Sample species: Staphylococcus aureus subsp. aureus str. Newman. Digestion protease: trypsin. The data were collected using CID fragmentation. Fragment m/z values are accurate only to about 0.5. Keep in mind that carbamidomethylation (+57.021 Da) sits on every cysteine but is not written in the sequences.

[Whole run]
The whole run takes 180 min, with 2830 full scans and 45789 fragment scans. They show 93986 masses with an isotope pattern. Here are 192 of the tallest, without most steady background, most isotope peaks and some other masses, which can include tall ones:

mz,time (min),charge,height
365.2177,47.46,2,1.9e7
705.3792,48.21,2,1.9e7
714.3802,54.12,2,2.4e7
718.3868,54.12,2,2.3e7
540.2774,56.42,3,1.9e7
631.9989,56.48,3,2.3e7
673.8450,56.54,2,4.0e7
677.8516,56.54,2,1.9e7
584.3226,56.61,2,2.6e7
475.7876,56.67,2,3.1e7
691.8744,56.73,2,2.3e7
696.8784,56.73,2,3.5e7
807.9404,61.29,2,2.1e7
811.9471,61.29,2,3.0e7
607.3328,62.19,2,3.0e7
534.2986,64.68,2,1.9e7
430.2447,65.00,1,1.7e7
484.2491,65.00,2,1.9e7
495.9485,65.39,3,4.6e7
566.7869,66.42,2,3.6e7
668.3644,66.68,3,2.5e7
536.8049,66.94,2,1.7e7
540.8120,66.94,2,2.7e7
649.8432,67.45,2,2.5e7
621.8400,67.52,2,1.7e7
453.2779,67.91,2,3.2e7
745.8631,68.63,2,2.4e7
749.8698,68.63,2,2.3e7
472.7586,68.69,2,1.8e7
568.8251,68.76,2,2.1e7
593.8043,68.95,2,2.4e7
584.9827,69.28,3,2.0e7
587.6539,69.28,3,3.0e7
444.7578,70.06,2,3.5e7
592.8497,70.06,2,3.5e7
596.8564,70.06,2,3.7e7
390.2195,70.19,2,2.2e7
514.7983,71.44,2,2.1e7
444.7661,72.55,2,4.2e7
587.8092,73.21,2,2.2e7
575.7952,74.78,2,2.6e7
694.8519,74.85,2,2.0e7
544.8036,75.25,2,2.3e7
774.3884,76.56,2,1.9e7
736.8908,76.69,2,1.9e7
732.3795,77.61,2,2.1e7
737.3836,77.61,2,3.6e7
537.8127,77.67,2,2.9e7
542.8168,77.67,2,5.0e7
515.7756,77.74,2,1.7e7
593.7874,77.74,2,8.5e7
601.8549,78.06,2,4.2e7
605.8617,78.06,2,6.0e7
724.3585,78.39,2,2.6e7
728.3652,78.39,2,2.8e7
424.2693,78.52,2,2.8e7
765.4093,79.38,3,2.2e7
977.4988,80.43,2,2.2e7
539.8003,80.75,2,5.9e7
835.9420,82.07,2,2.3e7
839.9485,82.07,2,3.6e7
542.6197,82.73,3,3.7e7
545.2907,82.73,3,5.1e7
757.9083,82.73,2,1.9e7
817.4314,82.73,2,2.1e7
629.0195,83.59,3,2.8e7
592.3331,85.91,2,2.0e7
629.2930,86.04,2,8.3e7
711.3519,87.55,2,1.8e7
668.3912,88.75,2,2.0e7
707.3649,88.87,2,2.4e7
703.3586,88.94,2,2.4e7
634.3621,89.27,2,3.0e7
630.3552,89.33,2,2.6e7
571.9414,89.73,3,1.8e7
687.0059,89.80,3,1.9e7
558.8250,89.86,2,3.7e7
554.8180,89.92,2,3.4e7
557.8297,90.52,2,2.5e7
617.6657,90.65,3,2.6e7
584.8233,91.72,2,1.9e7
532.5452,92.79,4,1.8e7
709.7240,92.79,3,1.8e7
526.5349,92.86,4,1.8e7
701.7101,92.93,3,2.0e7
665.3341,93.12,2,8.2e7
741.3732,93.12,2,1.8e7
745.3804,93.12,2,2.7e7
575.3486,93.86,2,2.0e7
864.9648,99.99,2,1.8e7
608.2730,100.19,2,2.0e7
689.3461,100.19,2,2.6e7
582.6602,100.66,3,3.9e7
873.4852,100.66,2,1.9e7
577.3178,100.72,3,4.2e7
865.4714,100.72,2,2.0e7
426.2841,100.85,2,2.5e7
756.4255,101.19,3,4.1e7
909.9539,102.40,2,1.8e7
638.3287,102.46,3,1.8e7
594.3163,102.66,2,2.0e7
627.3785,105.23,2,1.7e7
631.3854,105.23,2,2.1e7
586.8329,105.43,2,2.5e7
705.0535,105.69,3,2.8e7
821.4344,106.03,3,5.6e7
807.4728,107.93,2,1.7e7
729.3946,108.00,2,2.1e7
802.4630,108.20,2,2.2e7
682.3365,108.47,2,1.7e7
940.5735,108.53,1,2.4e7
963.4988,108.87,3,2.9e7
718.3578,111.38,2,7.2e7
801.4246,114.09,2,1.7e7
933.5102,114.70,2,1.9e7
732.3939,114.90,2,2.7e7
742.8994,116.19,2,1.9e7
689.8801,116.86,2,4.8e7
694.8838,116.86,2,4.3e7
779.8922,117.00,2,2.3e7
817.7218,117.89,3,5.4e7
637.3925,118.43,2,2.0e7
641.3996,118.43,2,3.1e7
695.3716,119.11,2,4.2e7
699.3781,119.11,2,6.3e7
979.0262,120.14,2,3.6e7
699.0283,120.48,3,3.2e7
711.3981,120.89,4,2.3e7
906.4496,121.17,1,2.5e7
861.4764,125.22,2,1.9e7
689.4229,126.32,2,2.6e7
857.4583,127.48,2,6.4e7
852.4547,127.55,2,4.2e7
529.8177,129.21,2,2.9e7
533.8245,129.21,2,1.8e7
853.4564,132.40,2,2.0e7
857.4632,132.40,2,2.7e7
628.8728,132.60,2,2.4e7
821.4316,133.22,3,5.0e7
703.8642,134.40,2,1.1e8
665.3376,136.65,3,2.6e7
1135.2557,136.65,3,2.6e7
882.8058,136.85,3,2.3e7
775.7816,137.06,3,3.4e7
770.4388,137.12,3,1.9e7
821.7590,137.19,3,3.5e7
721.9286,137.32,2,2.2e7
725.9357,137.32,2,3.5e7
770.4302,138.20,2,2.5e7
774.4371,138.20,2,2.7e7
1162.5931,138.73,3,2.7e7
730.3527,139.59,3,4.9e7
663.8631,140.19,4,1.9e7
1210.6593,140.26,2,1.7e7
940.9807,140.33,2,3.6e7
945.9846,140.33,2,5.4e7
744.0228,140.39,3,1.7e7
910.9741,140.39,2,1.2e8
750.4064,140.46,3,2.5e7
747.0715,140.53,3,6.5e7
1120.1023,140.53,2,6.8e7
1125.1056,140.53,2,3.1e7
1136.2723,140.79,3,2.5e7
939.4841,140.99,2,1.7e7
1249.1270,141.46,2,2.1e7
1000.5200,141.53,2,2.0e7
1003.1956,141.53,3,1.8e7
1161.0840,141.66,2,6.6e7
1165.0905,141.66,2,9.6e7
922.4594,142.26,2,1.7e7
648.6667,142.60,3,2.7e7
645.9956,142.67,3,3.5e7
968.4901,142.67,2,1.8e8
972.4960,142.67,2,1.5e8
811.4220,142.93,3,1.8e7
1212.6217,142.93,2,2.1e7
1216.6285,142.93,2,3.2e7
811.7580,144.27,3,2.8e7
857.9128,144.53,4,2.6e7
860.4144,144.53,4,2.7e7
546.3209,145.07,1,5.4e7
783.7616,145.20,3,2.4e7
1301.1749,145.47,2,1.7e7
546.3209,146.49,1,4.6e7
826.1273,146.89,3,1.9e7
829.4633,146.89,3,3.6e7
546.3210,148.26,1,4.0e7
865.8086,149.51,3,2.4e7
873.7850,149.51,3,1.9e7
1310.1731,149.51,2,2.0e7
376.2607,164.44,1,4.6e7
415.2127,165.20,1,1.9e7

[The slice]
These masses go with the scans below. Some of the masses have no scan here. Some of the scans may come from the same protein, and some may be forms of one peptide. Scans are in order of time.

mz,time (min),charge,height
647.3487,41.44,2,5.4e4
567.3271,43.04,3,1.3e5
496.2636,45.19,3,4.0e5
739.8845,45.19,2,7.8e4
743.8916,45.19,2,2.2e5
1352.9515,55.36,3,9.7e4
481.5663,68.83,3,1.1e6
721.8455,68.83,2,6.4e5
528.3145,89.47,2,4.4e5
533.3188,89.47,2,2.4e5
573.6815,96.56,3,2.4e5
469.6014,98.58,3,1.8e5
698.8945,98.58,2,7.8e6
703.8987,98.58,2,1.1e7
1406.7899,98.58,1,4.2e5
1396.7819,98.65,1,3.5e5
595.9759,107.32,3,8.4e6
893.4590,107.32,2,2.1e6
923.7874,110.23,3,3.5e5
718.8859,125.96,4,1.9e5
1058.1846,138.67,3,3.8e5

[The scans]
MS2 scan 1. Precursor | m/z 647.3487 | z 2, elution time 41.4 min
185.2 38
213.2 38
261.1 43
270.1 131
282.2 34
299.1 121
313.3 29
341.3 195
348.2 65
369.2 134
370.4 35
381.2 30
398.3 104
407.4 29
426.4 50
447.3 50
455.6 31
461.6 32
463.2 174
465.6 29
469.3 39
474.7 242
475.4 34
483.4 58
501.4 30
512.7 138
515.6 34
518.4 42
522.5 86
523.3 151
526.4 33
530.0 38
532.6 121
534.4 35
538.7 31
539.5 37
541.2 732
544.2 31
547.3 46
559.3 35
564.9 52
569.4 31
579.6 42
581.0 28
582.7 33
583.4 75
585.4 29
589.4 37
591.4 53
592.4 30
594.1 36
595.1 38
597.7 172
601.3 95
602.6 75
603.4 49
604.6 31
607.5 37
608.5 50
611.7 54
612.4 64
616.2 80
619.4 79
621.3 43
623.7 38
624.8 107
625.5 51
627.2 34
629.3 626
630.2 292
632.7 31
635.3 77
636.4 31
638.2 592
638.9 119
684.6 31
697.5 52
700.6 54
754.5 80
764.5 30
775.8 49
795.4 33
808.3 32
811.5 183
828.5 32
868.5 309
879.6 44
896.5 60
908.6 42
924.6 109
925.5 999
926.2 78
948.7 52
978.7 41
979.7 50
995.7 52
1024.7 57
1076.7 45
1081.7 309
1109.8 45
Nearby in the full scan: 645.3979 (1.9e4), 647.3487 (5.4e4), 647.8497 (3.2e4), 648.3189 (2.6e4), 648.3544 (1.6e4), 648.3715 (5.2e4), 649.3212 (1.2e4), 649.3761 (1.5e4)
Rank 1: VIGVGGGGNNAVNR[+10.0083] [99%]
Peak annotations:
213.2 → b2+
270.1 → b3+
299.1 → y2+
341.3 → a4+
381.2 → y3-NH3+
398.3 → y3+
426.4 → b5+
463.2 → y10++
469.3 → y4+
483.4 → b6+
522.5 → b7-H2O+
541.2 → y12++
569.4 → a8+
583.4 → y5+
597.7 → y13++
638.2 → precursor-H2O++
697.5 → y6+
754.5 → y7+
811.5 → y8+
868.5 → y9+
896.5 → b11+
925.5 → y10+
978.7 → b12-NH3+
995.7 → b12+
1081.7 → y12+
1109.8 → b13+

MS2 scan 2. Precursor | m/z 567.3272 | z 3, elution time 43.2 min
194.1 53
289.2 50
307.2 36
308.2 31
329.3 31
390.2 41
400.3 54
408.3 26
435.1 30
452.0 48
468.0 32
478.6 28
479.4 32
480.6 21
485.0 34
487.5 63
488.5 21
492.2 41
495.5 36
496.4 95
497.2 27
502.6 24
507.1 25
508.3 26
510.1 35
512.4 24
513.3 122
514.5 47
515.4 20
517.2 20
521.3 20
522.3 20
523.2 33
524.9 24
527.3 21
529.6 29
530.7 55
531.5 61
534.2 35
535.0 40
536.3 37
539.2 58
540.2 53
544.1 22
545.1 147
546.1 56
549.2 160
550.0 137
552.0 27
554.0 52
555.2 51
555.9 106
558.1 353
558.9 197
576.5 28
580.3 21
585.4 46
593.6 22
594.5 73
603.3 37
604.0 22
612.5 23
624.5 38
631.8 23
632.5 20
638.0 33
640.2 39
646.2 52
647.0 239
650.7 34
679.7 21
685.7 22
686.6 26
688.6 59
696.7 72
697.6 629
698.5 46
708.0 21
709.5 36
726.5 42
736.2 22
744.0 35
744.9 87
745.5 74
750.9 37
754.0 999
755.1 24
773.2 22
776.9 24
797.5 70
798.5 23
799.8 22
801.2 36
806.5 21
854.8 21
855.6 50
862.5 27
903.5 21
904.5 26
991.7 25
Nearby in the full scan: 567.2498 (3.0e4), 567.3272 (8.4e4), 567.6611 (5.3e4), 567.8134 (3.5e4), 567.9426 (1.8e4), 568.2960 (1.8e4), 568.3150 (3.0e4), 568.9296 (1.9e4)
Rank 1: GK[+8.0142]LTSVDK[+8.0142]ENVLASSK[+8.0142] [99%]
Peak annotations:
194.1 → b2+
307.2 → b3+
329.3 → y3+
400.3 → y4+
408.3 → b4+
496.4 → y9++ or y5-NH3+
513.3 → y5+
545.1 → b10++ or y10-H2O++
647.0 → y12++
697.6 → y13++
726.5 → y7+
744.9 → y14-H2O++
754.0 → y14++

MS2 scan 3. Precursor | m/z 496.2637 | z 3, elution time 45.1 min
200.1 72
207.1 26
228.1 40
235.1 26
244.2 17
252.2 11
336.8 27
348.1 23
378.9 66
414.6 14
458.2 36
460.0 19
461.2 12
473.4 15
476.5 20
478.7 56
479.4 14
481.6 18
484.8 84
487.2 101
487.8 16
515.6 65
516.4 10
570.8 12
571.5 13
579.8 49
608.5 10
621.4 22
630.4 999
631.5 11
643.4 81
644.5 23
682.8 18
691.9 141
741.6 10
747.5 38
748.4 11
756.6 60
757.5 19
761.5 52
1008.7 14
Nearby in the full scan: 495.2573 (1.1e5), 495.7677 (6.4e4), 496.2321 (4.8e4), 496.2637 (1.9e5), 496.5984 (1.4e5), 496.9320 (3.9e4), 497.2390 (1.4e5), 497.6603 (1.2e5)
Rank 1: NITQDQDIHAVPK[+8.0142] [99%]
Peak annotations:
200.1 → a2+
228.1 → b2+
235.1 → y2-NH3+
336.8 → y6++
515.6 → y9++
579.8 → y10++
621.4 → y11-H2O++
630.4 → y11++

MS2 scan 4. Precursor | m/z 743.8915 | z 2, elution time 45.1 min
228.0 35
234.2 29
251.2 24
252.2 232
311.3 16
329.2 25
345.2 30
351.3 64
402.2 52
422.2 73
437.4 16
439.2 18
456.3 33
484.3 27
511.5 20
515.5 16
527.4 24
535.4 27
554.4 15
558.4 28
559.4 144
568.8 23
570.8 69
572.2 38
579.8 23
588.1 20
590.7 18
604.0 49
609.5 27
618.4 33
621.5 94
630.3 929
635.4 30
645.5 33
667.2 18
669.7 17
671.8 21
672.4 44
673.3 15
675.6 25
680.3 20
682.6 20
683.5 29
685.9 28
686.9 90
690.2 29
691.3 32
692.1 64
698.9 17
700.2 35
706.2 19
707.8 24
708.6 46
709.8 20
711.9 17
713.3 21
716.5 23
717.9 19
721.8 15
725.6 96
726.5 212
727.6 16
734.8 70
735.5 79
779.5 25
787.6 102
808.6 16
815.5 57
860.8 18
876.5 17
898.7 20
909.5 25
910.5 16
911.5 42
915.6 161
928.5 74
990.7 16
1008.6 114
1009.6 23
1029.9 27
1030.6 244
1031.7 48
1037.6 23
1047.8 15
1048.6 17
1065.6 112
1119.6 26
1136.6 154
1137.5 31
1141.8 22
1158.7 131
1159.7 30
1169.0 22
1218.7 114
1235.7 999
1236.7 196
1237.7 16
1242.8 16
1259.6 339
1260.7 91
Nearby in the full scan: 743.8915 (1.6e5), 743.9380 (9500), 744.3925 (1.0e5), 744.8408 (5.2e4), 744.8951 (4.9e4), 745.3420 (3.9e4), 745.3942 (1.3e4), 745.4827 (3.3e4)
Rank 1: NITQDQDIHAVPK[+8.0142] [99%]
Peak annotations:
234.2 → y2-H2O+
252.2 → y2+
329.2 → b3+
351.3 → y3+
422.2 → y4+
559.4 → y5+
572.2 → b5+
621.5 → y11-H2O++
630.3 → y11++
672.4 → y6+
673.3 → y6+ isotope
686.9 → y12++
787.6 → y7+
815.5 → b7+
911.5 → b8-NH3+
915.6 → y8+
928.5 → b8+
1030.6 → y9+
1031.7 → y9+ isotope
1065.6 → b9+
1119.6 → b10-NH3+
1136.6 → b10+
1137.5 → b10+ isotope
1158.7 → y10+
1159.7 → y10+ isotope
1218.7 → b11-NH3+
1235.7 → b11+
1236.7 → b11+ isotope
1259.6 → y11+
1260.7 → y11+ isotope

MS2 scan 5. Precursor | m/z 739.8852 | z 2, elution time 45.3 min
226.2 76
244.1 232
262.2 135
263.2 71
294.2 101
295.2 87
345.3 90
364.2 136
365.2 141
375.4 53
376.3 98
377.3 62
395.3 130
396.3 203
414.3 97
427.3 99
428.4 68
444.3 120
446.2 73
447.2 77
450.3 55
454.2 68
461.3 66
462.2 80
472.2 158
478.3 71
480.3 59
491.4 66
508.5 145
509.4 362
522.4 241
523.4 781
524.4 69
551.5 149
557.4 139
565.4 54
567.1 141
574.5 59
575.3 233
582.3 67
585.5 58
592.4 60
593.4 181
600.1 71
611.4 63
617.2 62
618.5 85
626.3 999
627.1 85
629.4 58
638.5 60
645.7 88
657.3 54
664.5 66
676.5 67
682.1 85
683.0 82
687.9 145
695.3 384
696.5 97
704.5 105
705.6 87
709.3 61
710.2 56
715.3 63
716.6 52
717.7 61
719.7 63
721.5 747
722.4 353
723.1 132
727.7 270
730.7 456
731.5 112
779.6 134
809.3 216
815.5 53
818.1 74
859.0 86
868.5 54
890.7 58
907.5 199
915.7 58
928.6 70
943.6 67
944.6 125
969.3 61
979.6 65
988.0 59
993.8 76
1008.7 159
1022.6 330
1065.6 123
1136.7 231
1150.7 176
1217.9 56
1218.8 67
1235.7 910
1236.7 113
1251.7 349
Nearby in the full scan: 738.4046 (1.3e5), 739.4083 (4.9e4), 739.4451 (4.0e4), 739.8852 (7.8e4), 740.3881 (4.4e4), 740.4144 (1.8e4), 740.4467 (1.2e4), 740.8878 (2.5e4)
Relative to scan 4, the neutral mass is about 8.01 Da lighter. The peaks in common include that scan's b7+, b8+, b9+, b10+ and b11+. Moved by the same mass: that scan's y2+ to 244.1, y4+ to 414.3, y5+ to 551.5, y6+ to 664.5, y7+ to 779.6.
Rank 1: NITQDQDIHAVPK [99%]
Peak annotations:
226.2 → y2-H2O+
244.1 → y2+
396.3 → y4-H2O+
414.3 → y4+
551.5 → y5+
626.3 → y11++
664.5 → y6+
730.7 → precursor-H2O++
779.6 → y7+
815.5 → b7+
907.5 → y8+
928.6 → b8+
1022.6 → y9+
1065.6 → b9+
1136.7 → b10+
1150.7 → y10+
1218.8 → b11-NH3+
1235.7 → b11+
1236.7 → b11+ isotope
1251.7 → y11+

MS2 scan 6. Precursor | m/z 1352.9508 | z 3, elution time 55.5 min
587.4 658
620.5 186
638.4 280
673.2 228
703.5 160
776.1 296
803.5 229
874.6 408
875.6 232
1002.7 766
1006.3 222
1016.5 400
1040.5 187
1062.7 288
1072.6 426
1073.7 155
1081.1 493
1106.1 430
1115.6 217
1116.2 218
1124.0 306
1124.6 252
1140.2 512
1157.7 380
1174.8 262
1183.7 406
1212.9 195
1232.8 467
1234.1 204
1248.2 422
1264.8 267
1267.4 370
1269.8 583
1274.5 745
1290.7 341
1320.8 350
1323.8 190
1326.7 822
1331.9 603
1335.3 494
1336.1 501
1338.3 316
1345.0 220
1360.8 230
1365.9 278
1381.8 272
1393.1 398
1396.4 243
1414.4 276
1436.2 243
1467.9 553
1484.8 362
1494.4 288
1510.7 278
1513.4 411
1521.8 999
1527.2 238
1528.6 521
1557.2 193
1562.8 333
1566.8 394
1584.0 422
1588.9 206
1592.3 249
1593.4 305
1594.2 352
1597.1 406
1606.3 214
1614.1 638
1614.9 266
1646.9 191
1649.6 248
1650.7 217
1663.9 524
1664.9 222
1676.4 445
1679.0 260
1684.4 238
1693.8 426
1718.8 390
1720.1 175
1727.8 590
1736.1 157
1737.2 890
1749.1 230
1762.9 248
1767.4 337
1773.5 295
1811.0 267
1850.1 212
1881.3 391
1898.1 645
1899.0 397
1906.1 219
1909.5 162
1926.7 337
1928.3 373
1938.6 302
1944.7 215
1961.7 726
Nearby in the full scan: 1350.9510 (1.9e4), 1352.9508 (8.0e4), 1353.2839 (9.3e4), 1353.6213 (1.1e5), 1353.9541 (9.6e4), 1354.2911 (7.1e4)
Rank 1: K[+8.0142]SGSTGFGTSVNTSSNATSK[+8.0142]DESFTSNSSNAQATDSVSER[+10.0083] [90%]
Peak annotations:
587.4 → y5+
803.5 → y7+
874.6 → y8+
875.6 → y8+ isotope
1002.7 → y9+
1124.0 → b23++
1232.8 → b13+
1248.2 → b25++
1274.5 → y12+
1360.8 → y26-H2O++
1528.6 → b31++
1562.8 → y15+
1592.3 → b32++
1614.1 → y31++
1646.9 → y16-NH3+
1663.9 → y16+
1664.9 → y16+ isotope
1736.1 → b35++
1762.9 → b19-NH3+
1811.0 → y17+
1898.1 → y18+
1899.0 → y18+ isotope

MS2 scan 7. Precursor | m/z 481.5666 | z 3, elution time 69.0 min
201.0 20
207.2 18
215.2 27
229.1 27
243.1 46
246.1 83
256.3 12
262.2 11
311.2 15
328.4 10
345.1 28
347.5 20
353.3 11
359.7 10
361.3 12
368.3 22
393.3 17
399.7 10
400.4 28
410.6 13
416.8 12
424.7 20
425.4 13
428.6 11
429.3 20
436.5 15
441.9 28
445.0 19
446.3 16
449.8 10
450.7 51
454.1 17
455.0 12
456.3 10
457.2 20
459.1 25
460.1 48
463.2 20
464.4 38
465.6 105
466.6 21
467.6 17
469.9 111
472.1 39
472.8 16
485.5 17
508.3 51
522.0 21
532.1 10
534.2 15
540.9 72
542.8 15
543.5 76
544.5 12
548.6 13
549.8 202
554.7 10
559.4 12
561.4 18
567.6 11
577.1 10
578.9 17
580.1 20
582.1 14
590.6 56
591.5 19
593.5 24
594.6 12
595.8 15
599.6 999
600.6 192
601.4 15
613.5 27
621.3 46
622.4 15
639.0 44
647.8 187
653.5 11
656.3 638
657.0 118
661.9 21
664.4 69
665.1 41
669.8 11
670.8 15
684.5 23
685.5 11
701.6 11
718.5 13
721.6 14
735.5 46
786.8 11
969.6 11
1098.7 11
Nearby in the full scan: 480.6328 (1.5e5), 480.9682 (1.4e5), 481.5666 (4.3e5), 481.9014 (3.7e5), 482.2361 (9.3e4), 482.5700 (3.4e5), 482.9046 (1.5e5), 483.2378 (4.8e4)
Rank 1: MNVESFNLDHTK[+8.0142] [99%]
Peak annotations:
229.1 → b2-NH3+
246.1 → b2+
345.1 → b3+
368.3 → y6++
441.9 → y7++
457.2 → b4-NH3+
508.3 → y4+
540.9 → y9-H2O++
549.8 → y9++
599.6 → y10++
621.3 → y5+
622.4 → y5+ isotope
656.3 → y11++

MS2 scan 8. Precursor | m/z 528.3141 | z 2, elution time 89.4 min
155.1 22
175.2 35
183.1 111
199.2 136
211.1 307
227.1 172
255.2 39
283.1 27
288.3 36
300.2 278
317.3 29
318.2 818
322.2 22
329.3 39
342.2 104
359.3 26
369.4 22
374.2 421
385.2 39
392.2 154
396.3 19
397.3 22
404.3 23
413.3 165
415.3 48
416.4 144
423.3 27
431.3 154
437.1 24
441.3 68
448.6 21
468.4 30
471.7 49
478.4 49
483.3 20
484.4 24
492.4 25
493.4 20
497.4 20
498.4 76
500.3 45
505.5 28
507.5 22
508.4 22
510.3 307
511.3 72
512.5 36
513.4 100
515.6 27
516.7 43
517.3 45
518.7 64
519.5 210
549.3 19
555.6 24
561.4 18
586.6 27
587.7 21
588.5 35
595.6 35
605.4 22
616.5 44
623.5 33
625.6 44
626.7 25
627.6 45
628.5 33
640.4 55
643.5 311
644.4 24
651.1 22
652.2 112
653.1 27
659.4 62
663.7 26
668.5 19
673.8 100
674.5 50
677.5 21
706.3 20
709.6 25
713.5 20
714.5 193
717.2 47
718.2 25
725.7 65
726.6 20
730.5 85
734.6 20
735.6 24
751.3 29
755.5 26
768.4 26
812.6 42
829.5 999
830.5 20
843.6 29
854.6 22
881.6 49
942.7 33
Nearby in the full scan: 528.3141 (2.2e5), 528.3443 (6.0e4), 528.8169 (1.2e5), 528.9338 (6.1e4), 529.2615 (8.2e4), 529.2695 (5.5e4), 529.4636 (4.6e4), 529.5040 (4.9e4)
Rank 1: LLDALNGAIR [99%]
Peak annotations:
175.2 → y1+
199.2 → a2+
227.1 → b2+
288.3 → y2+
342.2 → b3+
359.3 → y3+
413.3 → b4+
416.4 → y4+
513.4 → y5-NH3+
519.5 → precursor-H2O++
640.4 → b6+
643.5 → y6+
644.4 → y6+ isotope
714.5 → y7+
768.4 → b8+
829.5 → y8+
830.5 → y8+ isotope
881.6 → b9+

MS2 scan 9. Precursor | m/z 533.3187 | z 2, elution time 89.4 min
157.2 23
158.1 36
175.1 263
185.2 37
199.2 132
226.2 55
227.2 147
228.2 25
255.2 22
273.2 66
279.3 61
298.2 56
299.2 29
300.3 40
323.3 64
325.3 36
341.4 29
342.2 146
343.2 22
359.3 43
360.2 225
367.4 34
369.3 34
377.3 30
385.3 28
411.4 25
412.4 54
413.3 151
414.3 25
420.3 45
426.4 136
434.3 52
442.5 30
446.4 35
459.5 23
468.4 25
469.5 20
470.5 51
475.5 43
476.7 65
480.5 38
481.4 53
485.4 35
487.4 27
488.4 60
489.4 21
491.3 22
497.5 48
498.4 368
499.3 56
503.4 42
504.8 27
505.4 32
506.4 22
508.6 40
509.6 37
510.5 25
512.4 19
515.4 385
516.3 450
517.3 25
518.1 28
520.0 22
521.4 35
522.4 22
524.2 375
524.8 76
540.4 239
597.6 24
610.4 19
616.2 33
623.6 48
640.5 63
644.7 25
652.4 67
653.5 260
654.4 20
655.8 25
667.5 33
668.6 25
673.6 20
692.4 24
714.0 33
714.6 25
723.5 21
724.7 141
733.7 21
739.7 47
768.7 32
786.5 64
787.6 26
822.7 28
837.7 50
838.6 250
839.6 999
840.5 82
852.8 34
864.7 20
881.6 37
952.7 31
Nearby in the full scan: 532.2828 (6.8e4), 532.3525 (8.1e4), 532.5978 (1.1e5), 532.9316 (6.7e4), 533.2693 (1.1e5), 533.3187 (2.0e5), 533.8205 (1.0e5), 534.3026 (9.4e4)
Compared with scan 8, this peptide measures about 10.01 Da heavier. Shared peaks include scan 8's b2+, b3+, b4+, b6+ and b9+. Moved by the same mass: scan 8's y1+ to 185.2, y2+ to 298.2, y3+ to 369.3, y4+ to 426.4, y6+ to 653.5.
Rank 1: LLDALNGAIR[+10.0083] [99%]
Peak annotations:
185.2 → y1+
199.2 → a2+
227.2 → b2+
298.2 → y2+
342.2 → b3+
369.3 → y3+
385.3 → a4+
413.3 → b4+
414.3 → b4+ isotope
426.4 → y4+
524.2 → precursor-H2O++
540.4 → y5+
640.5 → b6+
653.5 → y6+
654.4 → y6+ isotope
724.7 → y7+
839.6 → y8+
840.5 → y8+ isotope
881.6 → b9+
952.7 → y9+

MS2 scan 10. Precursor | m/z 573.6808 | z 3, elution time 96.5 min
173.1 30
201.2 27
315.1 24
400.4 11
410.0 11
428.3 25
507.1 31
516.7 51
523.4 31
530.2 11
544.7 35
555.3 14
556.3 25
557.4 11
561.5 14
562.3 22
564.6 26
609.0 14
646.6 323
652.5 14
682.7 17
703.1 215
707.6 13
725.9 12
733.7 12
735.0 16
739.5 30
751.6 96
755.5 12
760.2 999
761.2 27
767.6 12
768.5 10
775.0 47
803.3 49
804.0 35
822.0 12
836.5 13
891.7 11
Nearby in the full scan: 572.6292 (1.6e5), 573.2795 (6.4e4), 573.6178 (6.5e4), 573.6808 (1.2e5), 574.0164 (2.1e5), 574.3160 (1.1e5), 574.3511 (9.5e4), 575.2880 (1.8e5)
Rank 1: SLNLFVNIR[+10.0083]PTTVVK[+8.0142] [99%]
Peak annotations:
173.1 → a2+
201.2 → b2+
315.1 → b3+
428.3 → b4+
507.1 → y13+++
523.4 → y9++
646.6 → y11++
703.1 → y12++
760.2 → y13++

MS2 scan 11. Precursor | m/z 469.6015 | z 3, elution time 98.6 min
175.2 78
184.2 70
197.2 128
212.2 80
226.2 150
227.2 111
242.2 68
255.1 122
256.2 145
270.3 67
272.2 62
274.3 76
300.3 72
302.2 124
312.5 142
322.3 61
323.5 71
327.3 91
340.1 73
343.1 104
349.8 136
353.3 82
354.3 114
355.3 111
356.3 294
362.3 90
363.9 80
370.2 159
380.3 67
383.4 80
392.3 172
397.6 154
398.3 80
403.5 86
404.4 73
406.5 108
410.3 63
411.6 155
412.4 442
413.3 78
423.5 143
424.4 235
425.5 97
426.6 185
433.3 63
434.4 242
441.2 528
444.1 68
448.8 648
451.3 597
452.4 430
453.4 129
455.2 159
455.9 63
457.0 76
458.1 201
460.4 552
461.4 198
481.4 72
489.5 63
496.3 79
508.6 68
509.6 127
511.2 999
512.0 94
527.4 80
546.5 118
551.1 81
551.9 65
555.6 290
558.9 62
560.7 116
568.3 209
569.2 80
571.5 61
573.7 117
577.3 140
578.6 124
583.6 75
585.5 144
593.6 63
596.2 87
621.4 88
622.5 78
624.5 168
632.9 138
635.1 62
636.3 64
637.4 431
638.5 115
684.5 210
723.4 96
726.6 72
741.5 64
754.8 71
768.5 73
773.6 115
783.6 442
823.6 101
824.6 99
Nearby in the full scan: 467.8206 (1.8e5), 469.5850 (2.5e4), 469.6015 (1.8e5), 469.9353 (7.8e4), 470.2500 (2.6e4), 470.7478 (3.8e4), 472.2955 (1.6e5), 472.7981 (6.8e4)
Rank 1: AAVDTLIVIPNDR[+10.0083] [99%]
Peak annotations:
242.2 → b3+
300.3 → y2+
343.1 → b7++
362.3 → y6++
392.3 → b8++
448.8 → b9++
511.2 → y4+
512.0 → y4+ isotope
571.5 → b6+
583.6 → y10++
624.5 → y5+
632.9 → y11++
684.5 → b7+
723.4 → y6+
783.6 → b8+

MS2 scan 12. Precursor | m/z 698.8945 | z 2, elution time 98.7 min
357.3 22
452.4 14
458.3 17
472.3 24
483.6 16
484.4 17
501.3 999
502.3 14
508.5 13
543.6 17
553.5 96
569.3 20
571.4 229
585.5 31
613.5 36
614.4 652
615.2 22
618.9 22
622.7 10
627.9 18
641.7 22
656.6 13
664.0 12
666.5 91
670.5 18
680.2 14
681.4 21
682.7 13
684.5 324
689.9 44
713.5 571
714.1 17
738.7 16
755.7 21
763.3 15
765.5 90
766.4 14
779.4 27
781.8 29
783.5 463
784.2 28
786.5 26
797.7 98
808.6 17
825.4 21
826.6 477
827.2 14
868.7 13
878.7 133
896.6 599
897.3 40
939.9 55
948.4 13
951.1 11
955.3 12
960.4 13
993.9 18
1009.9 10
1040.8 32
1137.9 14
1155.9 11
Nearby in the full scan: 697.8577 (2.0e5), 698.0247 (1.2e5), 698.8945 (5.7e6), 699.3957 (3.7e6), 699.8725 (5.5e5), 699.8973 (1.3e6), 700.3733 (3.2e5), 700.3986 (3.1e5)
Compared with scan 11, the neutral mass is about 10.01 Da lighter. The peaks in common include scan 11's b6+, b7+ and b8+. Shifted by that mass: scan 11's y4+ to 501.3, y5+ to 614.4, y6+ to 713.5.
Rank 1: AAVDTLIVIPNDR [99%]
Peak annotations:
357.3 → b4+
501.3 → y4+
502.3 → y4+ isotope
553.5 → b6-H2O+
571.4 → b6+
614.4 → y5+
618.9 → y11-H2O++
666.5 → b7-H2O+
684.5 → b7+
689.9 → precursor-H2O++
713.5 → y6+
765.5 → b8-H2O+
766.4 → b8-H2O+ isotope
783.5 → b8+
826.6 → y7+
878.7 → b9-H2O+
896.6 → b9+
1040.8 → y9+

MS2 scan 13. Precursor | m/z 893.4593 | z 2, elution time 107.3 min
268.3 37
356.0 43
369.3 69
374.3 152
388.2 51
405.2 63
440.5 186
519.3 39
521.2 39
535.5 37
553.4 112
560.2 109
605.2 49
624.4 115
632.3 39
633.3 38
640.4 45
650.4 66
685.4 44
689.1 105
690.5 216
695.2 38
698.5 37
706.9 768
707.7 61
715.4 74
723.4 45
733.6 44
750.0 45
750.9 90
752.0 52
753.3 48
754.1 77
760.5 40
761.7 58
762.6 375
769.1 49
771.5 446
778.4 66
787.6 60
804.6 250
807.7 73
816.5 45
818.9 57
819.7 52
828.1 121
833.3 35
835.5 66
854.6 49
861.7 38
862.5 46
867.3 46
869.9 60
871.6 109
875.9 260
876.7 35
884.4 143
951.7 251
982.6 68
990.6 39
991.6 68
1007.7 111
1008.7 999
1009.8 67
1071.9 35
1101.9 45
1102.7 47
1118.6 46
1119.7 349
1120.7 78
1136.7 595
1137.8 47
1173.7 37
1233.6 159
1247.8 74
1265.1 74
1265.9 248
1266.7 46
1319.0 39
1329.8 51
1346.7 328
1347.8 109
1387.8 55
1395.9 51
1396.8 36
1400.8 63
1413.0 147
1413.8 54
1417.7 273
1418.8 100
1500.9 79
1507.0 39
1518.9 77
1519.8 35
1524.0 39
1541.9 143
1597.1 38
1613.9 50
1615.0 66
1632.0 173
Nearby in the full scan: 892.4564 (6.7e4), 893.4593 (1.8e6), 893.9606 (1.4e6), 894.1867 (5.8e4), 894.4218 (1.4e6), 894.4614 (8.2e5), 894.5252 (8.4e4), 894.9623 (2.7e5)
Rank 1: MLEFEQGFNHLATLK[+8.0142] [99%]
Peak annotations:
268.3 → y2+
369.3 → y3+
374.3 → b3+
440.5 → y4+
535.5 → y5-H2O+
553.4 → y5+
560.2 → y10-H2O++
632.3 → b5-H2O+
650.4 → b5+
690.5 → y6+
706.9 → y12++
760.5 → b6-H2O+
762.6 → y13-H2O++
771.5 → y13++
778.4 → b6+
787.6 → y7-NH3+
804.6 → y7+
828.1 → y14++
835.5 → b7+
884.4 → precursor-H2O++
951.7 → y8+
982.6 → b8+
990.6 → y9-H2O+
991.6 → y9-NH3+
1008.7 → y9+
1009.8 → y9+ isotope
1119.7 → y10-NH3+
1120.7 → y10-NH3+ isotope
1136.7 → y10+
1137.8 → y10+ isotope
1233.6 → b10+
1247.8 → y11-H2O+
1265.9 → y11+
1266.7 → y11+ isotope
1329.8 → b11-NH3+
1346.7 → b11+
1347.8 → b11+ isotope
1395.9 → y12-NH3+
1396.8 → y12-NH3+ isotope
1400.8 → b12-NH3+
1413.0 → y12+
1413.8 → y12+ isotope
1417.7 → b12+
1418.8 → b12+ isotope
1500.9 → b13-H2O+
1518.9 → b13+
1519.8 → b13+ isotope
1524.0 → y13-H2O+
1541.9 → y13+
1613.9 → b14-H2O+
1615.0 → b14-NH3+
1632.0 → b14+

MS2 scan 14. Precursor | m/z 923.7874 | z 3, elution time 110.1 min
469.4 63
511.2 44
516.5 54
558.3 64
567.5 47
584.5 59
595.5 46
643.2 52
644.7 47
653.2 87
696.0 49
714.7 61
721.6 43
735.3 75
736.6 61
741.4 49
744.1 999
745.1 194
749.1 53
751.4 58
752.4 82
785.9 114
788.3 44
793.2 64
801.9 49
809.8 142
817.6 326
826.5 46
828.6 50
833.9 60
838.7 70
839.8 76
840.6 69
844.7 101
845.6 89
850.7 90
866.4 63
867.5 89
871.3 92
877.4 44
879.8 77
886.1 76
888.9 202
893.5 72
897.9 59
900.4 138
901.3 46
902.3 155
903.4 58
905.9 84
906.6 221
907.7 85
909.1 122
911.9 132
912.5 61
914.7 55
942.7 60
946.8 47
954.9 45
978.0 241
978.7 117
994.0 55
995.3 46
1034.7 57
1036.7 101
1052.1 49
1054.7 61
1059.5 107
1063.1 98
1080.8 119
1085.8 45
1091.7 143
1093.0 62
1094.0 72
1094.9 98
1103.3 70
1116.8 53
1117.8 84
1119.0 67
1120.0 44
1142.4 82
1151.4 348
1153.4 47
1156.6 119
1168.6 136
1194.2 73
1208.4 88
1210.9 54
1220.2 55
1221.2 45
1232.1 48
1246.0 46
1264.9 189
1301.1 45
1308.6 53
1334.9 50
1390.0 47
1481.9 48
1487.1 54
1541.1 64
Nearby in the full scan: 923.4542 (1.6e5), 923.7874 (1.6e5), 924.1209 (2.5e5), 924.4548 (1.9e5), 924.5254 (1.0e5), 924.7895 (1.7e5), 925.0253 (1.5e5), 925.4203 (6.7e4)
Rank 1: MIDHGM[+15.9949]NNVEFIAINTDGQALNLSK[+8.0142] [50%]; else M[+15.9949]IDHGMNNVEFIAINTDGQALNLSK[+8.0142] [50%]
Peak annotations (best match):
469.4 → y4+
653.2 → y6+ or b11++
900.4 → b16-NH3++ or b16-H2O++
909.1 → b16++
978.0 → y18++
1059.5 → b19++
1094.9 → b20++
1151.4 → b21++
1168.6 → y11+
1208.4 → b22++
1264.9 → b23++

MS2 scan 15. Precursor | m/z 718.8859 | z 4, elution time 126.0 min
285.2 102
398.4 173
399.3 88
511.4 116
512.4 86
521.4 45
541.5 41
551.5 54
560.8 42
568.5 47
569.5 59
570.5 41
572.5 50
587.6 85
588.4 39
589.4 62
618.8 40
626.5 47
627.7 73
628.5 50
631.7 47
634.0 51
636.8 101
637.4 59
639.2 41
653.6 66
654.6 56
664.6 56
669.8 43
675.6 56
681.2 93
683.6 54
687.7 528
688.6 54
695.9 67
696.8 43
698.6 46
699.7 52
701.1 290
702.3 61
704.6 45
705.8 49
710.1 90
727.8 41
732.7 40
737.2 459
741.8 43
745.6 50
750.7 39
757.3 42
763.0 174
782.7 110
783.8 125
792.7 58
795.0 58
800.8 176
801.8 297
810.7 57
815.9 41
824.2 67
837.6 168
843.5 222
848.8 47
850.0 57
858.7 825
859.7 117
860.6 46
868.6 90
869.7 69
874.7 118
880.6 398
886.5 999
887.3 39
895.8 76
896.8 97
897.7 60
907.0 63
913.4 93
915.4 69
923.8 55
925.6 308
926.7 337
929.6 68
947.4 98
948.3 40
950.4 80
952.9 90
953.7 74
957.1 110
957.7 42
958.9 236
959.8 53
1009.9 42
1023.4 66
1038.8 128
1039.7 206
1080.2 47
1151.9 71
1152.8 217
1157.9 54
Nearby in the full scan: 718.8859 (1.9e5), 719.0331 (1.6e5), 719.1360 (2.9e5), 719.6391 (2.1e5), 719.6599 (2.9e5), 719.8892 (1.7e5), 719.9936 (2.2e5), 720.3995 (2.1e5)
Rank 1: SEEQIKLESLNEVTEAIAANKDSILK [99%]
Peak annotations:
636.8 → y12++ or b11++
687.7 → y13++
701.1 → b12++
737.2 → y14++
763.0 → y21+++
800.8 → b14++ or y22+++
801.8 → y15++
858.7 → y16++
886.5 → y24+++
958.9 → y18++

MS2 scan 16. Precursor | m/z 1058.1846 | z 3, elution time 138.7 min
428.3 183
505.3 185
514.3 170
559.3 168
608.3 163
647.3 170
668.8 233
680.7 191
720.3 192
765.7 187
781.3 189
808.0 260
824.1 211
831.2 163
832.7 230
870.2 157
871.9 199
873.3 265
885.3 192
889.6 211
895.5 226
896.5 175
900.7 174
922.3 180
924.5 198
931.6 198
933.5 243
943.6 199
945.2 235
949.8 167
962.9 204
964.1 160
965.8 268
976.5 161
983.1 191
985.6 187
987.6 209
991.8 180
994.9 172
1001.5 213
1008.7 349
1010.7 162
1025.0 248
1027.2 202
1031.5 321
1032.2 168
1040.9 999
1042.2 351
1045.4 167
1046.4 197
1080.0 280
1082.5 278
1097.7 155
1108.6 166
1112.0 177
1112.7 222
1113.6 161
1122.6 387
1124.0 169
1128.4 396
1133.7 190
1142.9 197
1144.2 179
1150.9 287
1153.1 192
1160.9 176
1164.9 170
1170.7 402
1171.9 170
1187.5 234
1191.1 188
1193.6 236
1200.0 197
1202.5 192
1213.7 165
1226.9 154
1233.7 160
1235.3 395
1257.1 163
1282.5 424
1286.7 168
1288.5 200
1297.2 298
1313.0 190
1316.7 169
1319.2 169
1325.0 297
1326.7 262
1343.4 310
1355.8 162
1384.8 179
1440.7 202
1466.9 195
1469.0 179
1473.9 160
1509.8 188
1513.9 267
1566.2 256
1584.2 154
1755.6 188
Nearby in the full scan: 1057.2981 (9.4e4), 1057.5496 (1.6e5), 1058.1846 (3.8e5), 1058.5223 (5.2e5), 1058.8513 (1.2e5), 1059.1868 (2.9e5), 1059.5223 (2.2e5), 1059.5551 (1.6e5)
Rank 1: EQIEDAIQGADMVFVTSGMGGGTGTGAAPVVAK[+8.0142] [45%]
Peak annotations:
720.3 → y8+
1031.5 → b20-H2O++
1040.9 → b20++
1097.7 → b22++
1170.7 → b11+
1187.5 → y26++
1235.3 → y27-H2O++
1326.7 → b28++
1509.8 → b32++ or y18-NH3+

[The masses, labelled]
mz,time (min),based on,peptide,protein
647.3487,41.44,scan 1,VIGVGGGGNNAVNR[+10.0083],ftsZ
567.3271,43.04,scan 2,GK[+8.0142]LTSVDK[+8.0142]ENVLASSK[+8.0142],leuB
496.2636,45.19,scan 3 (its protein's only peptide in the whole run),NITQDQDIHAVPK[+8.0142],SAV2173 (rests on one peptide)
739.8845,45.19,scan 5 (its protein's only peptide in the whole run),NITQDQDIHAVPK,SAV2173 (rests on one peptide)
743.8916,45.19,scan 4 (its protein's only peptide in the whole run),NITQDQDIHAVPK[+8.0142],SAV2173 (rests on one peptide)
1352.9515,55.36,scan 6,K[+8.0142]SGSTGFGTSVNTSSNATSK[+8.0142]DESFTSNSSNAQATDSVSER[+10.0083],ftsZ
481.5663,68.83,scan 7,MNVESFNLDHTK[+8.0142],luxS
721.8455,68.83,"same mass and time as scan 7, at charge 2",MNVESFNLDHTK[+8.0142],luxS
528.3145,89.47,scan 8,LLDALNGAIR,Uncharacterized protein (A0A0H3KEM7)
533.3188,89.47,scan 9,LLDALNGAIR[+10.0083],Uncharacterized protein (A0A0H3KEM7)
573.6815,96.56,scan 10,SLNLFVNIR[+10.0083]PTTVVK[+8.0142],a variant or close relative of leuB
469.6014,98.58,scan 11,AAVDTLIVIPNDR[+10.0083],ftsZ
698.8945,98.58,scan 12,AAVDTLIVIPNDR,ftsZ
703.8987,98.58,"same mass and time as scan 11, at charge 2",AAVDTLIVIPNDR[+10.0083],ftsZ
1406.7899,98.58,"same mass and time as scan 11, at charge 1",AAVDTLIVIPNDR[+10.0083],ftsZ
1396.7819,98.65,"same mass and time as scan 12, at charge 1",AAVDTLIVIPNDR,ftsZ
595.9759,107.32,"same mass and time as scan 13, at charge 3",MLEFEQGFNHLATLK[+8.0142],ftsZ
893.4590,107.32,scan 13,MLEFEQGFNHLATLK[+8.0142],ftsZ
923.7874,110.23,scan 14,MIDHGM[+15.9949]NNVEFIAINTDGQALNLSK[+8.0142] (site uncertain),ftsZ
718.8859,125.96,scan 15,SEEQIKLESLNEVTEAIAANKDSILK,Uncharacterized protein (A0A0H3KEM7)
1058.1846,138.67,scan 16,EQIEDAIQGADMVFVTSGMGGGTGTGAAPVVAK[+8.0142] (only a guess),"ftsZ, if the peptide is right"

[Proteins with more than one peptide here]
- Scans 1, 6, 11, 12, 13 and 14: 5 peptides of Cell division protein FtsZ (ftsZ, P0A031). These scans cover residues 1-54, 156-168 and 325-364 of its 390 residues. Scan 16 may belong here too.
- Scans 2 and 10: 2 peptides of 3-isopropylmalate dehydrogenase (leuB, P65100) or of its close relatives.
- Scans 8, 9 and 15: 2 peptides of Uncharacterized protein (NWMN_2209, A0A0H3KEM7). These scans cover residues 15-40 and 53-62 of its 157 residues.